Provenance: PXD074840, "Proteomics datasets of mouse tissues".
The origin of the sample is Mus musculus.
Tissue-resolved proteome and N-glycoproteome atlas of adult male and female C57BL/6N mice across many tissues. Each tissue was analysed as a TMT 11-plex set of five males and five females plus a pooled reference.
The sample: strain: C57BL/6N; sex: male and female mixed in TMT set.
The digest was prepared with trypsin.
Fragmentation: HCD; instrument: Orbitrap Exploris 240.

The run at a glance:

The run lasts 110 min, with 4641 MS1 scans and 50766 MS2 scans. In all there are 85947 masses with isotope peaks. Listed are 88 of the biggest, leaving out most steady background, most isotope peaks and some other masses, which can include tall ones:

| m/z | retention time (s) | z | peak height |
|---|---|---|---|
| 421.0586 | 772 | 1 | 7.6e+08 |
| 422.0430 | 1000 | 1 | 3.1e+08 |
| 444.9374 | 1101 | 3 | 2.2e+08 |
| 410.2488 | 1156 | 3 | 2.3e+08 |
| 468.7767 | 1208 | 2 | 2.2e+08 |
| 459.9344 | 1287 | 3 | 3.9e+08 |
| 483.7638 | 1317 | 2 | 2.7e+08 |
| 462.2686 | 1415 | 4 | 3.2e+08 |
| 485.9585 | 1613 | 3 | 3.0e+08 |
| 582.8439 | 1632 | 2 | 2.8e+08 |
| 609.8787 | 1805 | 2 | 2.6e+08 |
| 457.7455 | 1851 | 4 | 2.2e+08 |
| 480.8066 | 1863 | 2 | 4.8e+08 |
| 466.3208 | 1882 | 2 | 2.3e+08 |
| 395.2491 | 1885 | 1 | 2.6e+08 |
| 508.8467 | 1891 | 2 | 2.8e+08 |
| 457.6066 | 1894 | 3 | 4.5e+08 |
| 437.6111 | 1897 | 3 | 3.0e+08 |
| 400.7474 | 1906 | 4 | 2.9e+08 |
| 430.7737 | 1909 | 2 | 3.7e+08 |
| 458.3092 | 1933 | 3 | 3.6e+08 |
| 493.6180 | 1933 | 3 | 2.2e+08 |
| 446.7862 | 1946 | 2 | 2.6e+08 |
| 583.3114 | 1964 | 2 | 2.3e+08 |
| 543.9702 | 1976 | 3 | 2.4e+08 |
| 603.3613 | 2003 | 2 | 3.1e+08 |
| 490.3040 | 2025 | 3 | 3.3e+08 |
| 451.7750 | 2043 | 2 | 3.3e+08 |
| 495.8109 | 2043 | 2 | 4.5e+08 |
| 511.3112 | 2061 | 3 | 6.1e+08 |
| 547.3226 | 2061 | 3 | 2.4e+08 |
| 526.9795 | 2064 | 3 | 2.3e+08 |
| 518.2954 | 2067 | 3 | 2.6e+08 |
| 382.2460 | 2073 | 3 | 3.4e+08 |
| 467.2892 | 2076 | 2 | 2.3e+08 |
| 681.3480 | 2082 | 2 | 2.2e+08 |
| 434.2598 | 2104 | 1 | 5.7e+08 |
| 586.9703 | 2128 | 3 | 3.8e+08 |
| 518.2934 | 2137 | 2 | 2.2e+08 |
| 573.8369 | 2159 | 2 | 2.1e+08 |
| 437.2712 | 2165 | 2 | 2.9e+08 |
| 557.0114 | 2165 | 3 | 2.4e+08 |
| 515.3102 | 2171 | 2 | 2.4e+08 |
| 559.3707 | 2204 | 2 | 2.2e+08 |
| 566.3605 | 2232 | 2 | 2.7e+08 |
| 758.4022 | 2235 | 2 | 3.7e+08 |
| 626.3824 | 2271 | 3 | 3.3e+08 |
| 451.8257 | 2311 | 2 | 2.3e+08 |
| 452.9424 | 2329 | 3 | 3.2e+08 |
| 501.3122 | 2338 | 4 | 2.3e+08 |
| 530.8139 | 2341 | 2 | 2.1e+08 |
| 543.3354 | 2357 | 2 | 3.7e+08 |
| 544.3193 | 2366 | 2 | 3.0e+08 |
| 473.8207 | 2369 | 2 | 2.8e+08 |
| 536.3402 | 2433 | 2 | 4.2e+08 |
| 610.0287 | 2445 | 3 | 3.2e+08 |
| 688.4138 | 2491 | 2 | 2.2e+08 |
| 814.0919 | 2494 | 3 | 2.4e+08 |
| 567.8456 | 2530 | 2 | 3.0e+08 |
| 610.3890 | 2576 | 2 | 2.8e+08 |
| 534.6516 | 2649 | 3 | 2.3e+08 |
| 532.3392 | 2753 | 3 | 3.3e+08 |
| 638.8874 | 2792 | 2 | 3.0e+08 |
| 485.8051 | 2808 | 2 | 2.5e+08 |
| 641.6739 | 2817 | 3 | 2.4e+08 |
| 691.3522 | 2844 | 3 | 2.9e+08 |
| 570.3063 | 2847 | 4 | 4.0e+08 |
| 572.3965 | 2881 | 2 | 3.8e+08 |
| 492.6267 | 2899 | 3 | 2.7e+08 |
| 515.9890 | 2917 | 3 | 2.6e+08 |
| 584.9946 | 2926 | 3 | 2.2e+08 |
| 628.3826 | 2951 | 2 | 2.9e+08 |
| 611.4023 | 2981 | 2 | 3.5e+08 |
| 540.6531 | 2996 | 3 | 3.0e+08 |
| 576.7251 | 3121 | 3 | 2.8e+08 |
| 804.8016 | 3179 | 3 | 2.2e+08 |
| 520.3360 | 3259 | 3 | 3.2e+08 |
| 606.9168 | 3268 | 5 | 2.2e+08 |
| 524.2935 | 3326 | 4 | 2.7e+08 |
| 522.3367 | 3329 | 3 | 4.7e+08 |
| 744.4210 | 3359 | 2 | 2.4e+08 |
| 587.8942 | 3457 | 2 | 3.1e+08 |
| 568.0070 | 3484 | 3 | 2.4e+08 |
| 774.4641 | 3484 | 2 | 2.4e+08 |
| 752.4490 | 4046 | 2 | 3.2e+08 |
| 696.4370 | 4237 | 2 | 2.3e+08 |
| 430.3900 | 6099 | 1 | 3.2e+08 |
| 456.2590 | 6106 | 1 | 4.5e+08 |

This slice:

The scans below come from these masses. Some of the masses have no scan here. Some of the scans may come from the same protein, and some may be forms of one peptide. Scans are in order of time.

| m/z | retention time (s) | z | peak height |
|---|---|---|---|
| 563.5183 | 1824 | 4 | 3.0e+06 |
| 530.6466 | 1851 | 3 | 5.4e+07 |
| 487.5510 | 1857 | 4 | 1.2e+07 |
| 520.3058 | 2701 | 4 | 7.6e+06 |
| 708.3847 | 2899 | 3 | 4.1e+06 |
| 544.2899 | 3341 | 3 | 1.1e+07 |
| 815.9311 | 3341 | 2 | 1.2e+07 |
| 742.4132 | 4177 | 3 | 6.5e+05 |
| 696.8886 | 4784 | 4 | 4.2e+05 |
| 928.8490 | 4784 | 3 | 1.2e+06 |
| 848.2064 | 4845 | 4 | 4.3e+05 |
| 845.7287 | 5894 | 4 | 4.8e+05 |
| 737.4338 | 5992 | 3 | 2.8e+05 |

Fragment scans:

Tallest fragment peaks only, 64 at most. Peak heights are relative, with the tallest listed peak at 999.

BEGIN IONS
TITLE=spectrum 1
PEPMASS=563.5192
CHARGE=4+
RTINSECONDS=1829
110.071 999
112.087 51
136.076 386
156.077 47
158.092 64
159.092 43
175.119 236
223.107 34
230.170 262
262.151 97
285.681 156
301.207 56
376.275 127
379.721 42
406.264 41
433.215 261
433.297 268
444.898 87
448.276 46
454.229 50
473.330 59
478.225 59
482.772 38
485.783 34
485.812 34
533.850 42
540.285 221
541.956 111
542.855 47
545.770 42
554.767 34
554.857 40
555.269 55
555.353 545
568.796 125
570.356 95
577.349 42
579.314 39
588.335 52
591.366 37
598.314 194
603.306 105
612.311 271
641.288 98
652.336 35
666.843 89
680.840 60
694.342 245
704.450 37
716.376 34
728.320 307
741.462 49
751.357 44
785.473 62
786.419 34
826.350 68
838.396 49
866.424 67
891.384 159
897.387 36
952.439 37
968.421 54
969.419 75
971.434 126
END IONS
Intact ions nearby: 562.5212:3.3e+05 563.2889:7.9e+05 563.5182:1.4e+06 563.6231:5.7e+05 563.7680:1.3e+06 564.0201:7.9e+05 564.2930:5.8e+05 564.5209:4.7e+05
Assignments:
175.12	y1
262.15	y2
478.23	y4
641.29	y5
728.32	y6
891.38	y7
482.77	b4²⁺
540.29	b5²⁺
568.80	b6²⁺
612.31	b7²⁺
680.84	b8²⁺
454.23	b8³⁺
158.09	y1-NH3
603.31	b7-H2O²⁺
110.07	imm. H
112.09	imm. R-NH3
136.08	imm. Y
230.17	intact tag
Peptide call: (+229.16)-DK(+229.16)MMN(+0.98)GSHYSYSESR (prob. 95%)

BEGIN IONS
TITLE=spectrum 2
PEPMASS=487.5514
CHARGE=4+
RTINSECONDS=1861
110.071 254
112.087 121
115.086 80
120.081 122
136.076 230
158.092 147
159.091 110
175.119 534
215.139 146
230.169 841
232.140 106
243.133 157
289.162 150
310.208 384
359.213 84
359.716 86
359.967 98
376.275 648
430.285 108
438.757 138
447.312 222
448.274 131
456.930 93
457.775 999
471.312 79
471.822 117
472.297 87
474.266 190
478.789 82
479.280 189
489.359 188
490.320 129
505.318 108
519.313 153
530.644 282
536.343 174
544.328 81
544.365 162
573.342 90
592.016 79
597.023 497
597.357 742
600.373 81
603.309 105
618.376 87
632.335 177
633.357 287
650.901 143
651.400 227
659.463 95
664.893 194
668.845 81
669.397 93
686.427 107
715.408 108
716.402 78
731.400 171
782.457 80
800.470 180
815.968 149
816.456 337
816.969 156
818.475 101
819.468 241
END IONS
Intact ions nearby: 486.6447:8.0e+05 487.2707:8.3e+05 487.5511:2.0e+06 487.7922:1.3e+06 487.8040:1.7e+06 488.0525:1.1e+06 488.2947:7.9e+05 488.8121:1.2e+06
Assignments:
376.28	y1
310.21	y3²⁺
438.76	y5²⁺
359.21	b1
472.30	b2
471.82	b4²⁺
536.34	b5²⁺
600.37	b6²⁺
664.89	b7²⁺
112.09	imm. R-NH3
230.17	intact tag
Peptide call: (+229.16)-EILK(+229.16)EQESRK(+229.16) (prob. 99%)

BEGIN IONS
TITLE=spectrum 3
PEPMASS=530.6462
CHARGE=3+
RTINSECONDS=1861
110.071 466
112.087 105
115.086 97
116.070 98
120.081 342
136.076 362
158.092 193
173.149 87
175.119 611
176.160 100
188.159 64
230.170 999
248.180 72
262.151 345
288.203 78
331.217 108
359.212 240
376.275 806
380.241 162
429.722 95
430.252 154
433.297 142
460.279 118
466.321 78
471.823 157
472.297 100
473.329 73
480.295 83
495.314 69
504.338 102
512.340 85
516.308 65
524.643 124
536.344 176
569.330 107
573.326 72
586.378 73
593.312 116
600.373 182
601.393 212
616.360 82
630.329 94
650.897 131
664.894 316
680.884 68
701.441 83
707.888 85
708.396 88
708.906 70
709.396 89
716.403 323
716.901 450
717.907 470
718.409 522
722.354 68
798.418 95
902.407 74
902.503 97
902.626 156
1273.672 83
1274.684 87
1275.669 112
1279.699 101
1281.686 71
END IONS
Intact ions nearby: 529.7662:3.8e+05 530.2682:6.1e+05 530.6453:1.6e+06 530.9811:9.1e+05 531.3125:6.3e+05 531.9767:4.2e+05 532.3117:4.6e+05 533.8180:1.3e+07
Against scan 2, this peptide measures about 357.26 Da lighter. Shared peaks include scan 2's b1, b2, b4²⁺, b5²⁺, b6²⁺ and b7²⁺.
Assignments:
175.12	y1
262.15	y2
616.36	y8²⁺
359.21	b1
472.30	b2
471.82	b4²⁺
536.34	b5²⁺
600.37	b6²⁺
664.89	b7²⁺
158.09	y1-NH3
331.22	a1
524.64	precursor-H2O³⁺
112.09	imm. R-NH3
230.17	intact tag
Peptide call: (+229.16)-EILK(+229.16)EQESR (prob. 99%)

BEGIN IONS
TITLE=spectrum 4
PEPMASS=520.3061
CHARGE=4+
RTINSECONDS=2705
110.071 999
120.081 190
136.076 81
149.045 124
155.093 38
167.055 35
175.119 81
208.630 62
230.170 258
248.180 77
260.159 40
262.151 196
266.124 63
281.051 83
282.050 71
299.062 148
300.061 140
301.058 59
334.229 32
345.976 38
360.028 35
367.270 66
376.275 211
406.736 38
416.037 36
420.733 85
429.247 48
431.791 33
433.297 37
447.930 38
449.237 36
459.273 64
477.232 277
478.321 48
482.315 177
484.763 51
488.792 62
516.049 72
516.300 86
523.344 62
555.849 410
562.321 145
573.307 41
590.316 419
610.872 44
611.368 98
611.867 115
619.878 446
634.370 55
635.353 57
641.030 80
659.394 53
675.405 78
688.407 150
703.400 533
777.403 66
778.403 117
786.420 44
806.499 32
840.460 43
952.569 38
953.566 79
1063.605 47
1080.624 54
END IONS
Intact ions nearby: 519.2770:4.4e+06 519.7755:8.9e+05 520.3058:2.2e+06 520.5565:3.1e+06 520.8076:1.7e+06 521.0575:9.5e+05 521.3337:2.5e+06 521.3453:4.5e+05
Assignments:
376.28	y1
367.27	y2²⁺
431.79	y3²⁺
482.32	y4²⁺
555.85	y5²⁺
619.88	y6²⁺
688.41	y7²⁺
459.27	y7³⁺
477.23	b2
590.32	b3
703.40	b4
840.46	b5
420.73	b5²⁺
484.76	b6²⁺
610.87	y6-H2O²⁺
611.37	y6-NH3²⁺
449.24	a2
562.32	a3
675.41	a4
516.05	precursor-NH3⁴⁺
266.12	int. HQ
110.07	imm. H
120.08	imm. F
230.17	intact tag
516.30	precursor-NH3⁴⁺+i
611.87	y6-NH3²⁺+i
Peptide call: (+229.16)-SC(+57.02)LLHQFTEK(+229.16)K(+229.16) (prob. 99%)

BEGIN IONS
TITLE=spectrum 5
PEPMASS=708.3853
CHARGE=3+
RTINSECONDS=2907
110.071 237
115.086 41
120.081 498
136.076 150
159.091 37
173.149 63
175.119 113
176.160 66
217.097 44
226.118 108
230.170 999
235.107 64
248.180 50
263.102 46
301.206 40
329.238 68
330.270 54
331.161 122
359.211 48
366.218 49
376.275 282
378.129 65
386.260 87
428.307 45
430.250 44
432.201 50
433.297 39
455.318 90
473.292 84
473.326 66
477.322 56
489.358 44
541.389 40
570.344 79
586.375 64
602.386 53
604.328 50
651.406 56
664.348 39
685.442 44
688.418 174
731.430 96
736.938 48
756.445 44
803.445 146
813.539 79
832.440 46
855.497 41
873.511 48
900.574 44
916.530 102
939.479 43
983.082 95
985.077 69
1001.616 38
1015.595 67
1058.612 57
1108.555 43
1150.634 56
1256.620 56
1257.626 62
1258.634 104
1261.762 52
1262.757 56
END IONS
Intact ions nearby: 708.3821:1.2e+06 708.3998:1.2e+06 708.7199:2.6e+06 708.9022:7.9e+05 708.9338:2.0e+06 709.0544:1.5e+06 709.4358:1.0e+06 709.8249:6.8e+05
Assignments:
331.16	y3
688.42	y4
803.45	y5
916.53	y6
1015.60	y7
873.51	y11²⁺
263.10	b2
378.13	b3
832.44	b5
1108.56	b7
235.11	a2
570.34	int. DPK(+229.16)
586.38	int. IDK(+229.16)
602.39	int. PK(+229.16)F
685.44	int. VIDK(+229.16)
731.43	int. PK(+229.16)FE
120.08	imm. F
230.17	intact tag
Peptide call: FDDPK(+229.16)FEVIDK(+229.16)PQS (prob. 99%)

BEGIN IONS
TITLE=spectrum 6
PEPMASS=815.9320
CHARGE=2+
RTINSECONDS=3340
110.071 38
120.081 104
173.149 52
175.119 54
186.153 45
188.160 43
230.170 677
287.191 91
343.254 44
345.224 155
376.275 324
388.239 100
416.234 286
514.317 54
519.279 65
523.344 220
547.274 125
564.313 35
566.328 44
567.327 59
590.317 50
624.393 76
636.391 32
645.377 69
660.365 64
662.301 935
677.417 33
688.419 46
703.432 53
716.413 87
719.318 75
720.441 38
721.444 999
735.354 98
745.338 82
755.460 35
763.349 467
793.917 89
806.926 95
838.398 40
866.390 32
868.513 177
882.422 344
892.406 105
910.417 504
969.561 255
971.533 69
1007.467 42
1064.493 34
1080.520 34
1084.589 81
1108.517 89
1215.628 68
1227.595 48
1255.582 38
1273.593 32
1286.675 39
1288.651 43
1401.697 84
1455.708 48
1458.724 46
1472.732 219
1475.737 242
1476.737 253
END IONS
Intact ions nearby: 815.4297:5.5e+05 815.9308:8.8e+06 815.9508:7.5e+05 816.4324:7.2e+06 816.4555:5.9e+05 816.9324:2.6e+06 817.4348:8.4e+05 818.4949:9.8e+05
Assignments:
376.28	y1
523.34	y2
624.39	y3
721.44	y4
868.51	y5
969.56	y6
1084.59	y7
1215.63	y8
287.19	b1
416.23	b2
547.27	b3
662.30	b4
763.35	b5
910.42	b6
1007.47	b7
1108.52	b8
1255.58	b9
703.43	y4-H2O
745.34	b5-H2O
892.41	b6-H2O
388.24	a2
519.28	a3
735.35	a5
882.42	a6
1080.52	a8
1227.60	a9
806.93	precursor-H2O²⁺
120.08	imm. F
230.17	intact tag
Peptide call: (+229.16)-GEMDTFPTFK(+229.16) (prob. 99%)

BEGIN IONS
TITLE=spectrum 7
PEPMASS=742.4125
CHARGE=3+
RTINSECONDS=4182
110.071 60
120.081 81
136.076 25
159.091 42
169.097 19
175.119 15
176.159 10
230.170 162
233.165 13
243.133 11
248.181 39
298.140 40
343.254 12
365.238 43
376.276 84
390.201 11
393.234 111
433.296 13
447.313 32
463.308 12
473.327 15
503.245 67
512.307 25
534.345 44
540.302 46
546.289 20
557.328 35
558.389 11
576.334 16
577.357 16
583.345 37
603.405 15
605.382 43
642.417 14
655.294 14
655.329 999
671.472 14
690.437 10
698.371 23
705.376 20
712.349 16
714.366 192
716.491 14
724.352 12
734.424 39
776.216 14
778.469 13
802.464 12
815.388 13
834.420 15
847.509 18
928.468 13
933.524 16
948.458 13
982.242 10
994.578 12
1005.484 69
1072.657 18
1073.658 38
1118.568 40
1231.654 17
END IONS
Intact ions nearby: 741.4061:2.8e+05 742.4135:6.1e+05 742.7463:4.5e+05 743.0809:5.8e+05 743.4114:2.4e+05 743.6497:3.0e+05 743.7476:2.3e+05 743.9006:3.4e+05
Assignments:
376.28	y1
447.31	y2
534.35	y3
605.38	y4
734.42	y5
847.51	y6
994.58	y7
576.33	b3
705.38	b4
834.42	b5
948.46	b6
1005.48	b7
1118.57	b8
1231.65	b9
120.08	imm. F
230.17	intact tag
Peptide call: (+229.16)-QFAEENGLLFLEASAK(+229.16) (prob. 99%)

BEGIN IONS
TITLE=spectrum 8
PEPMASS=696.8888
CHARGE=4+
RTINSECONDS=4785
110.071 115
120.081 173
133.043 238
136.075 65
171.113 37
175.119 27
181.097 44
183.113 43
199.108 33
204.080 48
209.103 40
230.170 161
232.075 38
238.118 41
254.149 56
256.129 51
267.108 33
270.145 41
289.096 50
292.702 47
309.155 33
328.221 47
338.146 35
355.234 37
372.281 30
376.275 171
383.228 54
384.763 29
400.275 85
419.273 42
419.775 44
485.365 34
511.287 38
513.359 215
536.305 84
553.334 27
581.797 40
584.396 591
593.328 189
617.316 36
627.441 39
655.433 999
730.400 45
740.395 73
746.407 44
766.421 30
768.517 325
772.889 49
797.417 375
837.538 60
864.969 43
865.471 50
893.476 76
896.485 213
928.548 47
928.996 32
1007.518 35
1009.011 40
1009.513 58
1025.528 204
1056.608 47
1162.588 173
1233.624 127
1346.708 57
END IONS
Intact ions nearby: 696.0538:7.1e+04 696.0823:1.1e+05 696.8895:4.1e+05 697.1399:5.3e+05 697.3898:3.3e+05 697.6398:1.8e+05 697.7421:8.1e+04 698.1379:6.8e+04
Assignments:
376.28	y1
536.31	y2
593.33	y3
740.40	y4
797.42	y5
896.49	y6
1025.53	y7
1162.59	y8
581.80	y8²⁺
1233.62	y9
617.32	y9²⁺
1346.71	y10
730.40	y11²⁺
864.97	y14²⁺
893.48	y15²⁺
929.00	y16²⁺
1009.01	y17²⁺
400.28	b2
513.36	b3
584.40	b4
655.43	b5
768.52	b6
928.55	b7
1056.61	b9
1007.52	y7-H2O
372.28	a2
485.37	a3
627.44	a5
171.11	int. PT-CO
181.10	int. PT-H2O
199.11	int. PT
204.08	int. C(+57.02)A-CO
209.10	int. AH
232.08	int. C(+57.02)A
238.12	int. GPT-H2O
256.13	int. GPT
267.11	int. HE
270.15	int. PTA
289.10	int. C(+57.02)AG
338.15	int. AHE
383.23	int. PTAL
110.07	imm. H
120.08	imm. F
133.04	imm. C(cam)
230.17	intact tag
865.47	y14²⁺+i
1009.51	y17²⁺+i
Peptide call: (+229.16)-GLIAAIC(+57.02)AGPTALLAHEVGFGC(+57.02)K(+229.16) (prob. 99%)

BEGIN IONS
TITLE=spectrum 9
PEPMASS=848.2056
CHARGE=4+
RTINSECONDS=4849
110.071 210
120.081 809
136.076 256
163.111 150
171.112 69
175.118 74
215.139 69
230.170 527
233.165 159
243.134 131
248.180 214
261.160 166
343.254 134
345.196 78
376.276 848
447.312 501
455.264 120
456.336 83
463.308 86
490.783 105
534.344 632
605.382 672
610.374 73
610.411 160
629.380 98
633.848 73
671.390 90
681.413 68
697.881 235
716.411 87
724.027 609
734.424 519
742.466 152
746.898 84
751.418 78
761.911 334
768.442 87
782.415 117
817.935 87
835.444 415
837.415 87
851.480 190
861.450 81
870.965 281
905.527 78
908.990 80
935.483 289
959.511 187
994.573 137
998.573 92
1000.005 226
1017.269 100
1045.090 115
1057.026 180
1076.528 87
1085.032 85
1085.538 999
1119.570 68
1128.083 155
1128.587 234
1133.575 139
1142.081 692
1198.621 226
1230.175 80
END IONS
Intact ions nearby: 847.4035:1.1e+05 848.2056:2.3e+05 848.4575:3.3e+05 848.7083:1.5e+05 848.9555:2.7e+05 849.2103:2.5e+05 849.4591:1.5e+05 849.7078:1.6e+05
Against scan 7, this peptide measures about 1164.58 Da heavier. Shared peaks include scan 7's y1, y2, y3, y4, y5 and y7.
Assignments:
376.28	y1
447.31	y2
534.34	y3
605.38	y4
734.42	y5
994.57	y7
345.20	b1
837.42	b5
697.88	b8²⁺
761.91	b9²⁺
835.44	b10²⁺
870.97	b11²⁺
935.48	b12²⁺
1000.01	b13²⁺
1057.03	b14²⁺
1085.54	b15²⁺
1142.08	b16²⁺
1198.62	b17²⁺
716.41	y5-H2O
1076.53	b15-H2O²⁺
1133.58	b16-NH3²⁺
171.11	int. GL
215.14	int. LE-CO
233.17	int. LF-CO
243.13	int. LE
261.16	int. LF
120.08	imm. F
136.08	imm. Y
230.17	intact tag
Peptide call: (+229.16)-DVTYEEAK(+229.16)QFAEENGLLFLEASAK(+229.16) (prob. 99%)

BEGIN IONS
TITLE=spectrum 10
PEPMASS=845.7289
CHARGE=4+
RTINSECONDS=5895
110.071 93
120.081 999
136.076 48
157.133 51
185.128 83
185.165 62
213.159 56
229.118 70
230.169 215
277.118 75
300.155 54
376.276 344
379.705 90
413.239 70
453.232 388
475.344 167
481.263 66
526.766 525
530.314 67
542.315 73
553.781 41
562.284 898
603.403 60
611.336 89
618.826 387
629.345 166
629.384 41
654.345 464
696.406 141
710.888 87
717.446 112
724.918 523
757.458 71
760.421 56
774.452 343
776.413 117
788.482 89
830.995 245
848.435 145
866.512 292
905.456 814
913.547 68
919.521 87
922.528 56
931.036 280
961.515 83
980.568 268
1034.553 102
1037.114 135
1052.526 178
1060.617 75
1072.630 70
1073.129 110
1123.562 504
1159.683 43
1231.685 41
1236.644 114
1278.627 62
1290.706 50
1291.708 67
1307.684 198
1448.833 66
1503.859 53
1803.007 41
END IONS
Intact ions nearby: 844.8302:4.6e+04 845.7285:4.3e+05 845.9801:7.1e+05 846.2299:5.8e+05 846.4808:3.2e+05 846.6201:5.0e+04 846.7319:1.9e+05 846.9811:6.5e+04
Assignments:
376.28	y1
475.34	y2
603.40	y3
717.45	y4
788.48	y5
919.52	y6
1034.55	y7
696.41	y8²⁺
1448.83	y9
724.92	y9²⁺
774.45	y10²⁺
831.00	y11²⁺
866.51	y12²⁺
931.04	y13²⁺
980.57	y14²⁺
1037.11	y15²⁺
1072.63	y16²⁺
542.32	b4
629.35	b5
776.41	b6
905.46	b7
1052.53	b8
1123.56	b9
1236.64	b10
1307.68	b11
922.53	y13-NH3²⁺
611.34	b5-H2O
157.13	int. AL-CO
185.13	int. AL
185.17	int. IV-CO
213.16	int. IV
229.12	int. VE
277.12	int. FE
300.16	int. VEA
413.24	int. AIVE
530.31	int. GK(+229.16)D
629.38	int. VGK(+229.16)D
120.08	imm. F
230.17	intact tag
1073.13	y16²⁺+i
Peptide call: (+229.16)-GPGTSFEFALAIVEALVGK(+229.16)DMANQVK(+229.16) (prob. 99%)
Likely also present: (+229.16)-DLFQDLMADVVFGVPSVIVSR (3+, m/z 846.13): y7 757.46, b5 848.44, y9 913.55, b6 961.52, y10 1060.62, y11 1159.68, b9 1278.63

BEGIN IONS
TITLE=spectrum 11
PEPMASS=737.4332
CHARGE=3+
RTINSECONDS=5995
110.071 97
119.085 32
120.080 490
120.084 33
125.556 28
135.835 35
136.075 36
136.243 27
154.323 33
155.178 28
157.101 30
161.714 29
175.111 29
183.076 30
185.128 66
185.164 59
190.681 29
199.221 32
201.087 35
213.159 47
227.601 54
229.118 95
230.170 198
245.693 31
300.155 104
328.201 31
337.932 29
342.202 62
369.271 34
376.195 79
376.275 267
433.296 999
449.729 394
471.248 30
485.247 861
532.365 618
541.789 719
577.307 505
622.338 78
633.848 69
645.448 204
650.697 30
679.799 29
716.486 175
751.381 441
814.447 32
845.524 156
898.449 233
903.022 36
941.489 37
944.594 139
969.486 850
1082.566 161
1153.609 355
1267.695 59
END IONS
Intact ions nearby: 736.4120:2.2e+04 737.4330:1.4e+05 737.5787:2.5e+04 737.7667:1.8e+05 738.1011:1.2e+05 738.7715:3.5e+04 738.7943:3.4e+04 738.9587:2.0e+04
Assignments:
376.28	y1
433.30	y2
532.37	y3
645.45	y4
716.49	y5
845.52	y6
944.59	y7
622.34	b4
751.38	b5
898.45	b6
969.49	b7
1082.57	b8
1153.61	b9
903.02	y15-H2O²⁺
941.49	a7
183.08	int. EA-H2O
185.13	int. AL
185.16	int. IV-CO
201.09	int. EA
213.16	int. IV
229.12	int. VE
300.16	int. VEA
342.20	int. IVE
120.08	imm. F
230.17	intact tag
Peptide call: (+229.16)-GTSFEFALAIVEALVGK(+229.16) (prob. 99%)

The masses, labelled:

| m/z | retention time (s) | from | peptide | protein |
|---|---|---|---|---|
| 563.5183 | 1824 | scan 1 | (+229.16)-DK(+229.16)MMN(+0.98)GSHYSYSESR | Park7 |
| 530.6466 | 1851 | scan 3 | (+229.16)-EILK(+229.16)EQESR | Park7 |
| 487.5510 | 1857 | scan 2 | (+229.16)-EILK(+229.16)EQESRK(+229.16) | Park7 |
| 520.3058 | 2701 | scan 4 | (+229.16)-SC(+57.02)LLHQFTEK(+229.16)K(+229.16) | Rab14 |
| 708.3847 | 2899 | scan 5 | FDDPK(+229.16)FEVIDK(+229.16)PQS | Atp5pf |
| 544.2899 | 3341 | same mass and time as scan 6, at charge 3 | (+229.16)-GEMDTFPTFK(+229.16) | Atp5pf |
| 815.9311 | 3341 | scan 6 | (+229.16)-GEMDTFPTFK(+229.16) | Atp5pf |
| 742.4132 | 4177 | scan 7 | (+229.16)-QFAEENGLLFLEASAK(+229.16) | Rab14 |
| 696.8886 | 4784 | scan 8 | (+229.16)-GLIAAIC(+57.02)AGPTALLAHEVGFGC(+57.02)K(+229.16) | Park7 |
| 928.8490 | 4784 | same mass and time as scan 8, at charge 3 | (+229.16)-GLIAAIC(+57.02)AGPTALLAHEVGFGC(+57.02)K(+229.16) | Park7 |
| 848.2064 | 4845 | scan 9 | (+229.16)-DVTYEEAK(+229.16)QFAEENGLLFLEASAK(+229.16) | Rab14 |
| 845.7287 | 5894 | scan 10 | (+229.16)-GPGTSFEFALAIVEALVGK(+229.16)DMANQVK(+229.16) | Park7 |
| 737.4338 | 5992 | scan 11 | (+229.16)-GTSFEFALAIVEALVGK(+229.16) | Park7 |

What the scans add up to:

- Scans 1, 2, 3, 8, 10 and 11: 6 peptides of Parkinson disease protein 7 homolog (Park7, Q99LX0). These scans cover residues 90-122, 131-145 and 157-182 of its 189 residues.
- Scans 4, 7 and 9: 3 peptides of Ras-related protein Rab-14 (Rab14, Q91V41). These scans cover residues 25-35 and 133-156 of its 215 residues.
- Scans 5 and 6: 2 peptides of ATP synthase peripheral stalk subunit F6, mitochondrial (Atp5pf, P97450). These scans cover residues 85-108 of its 108 residues.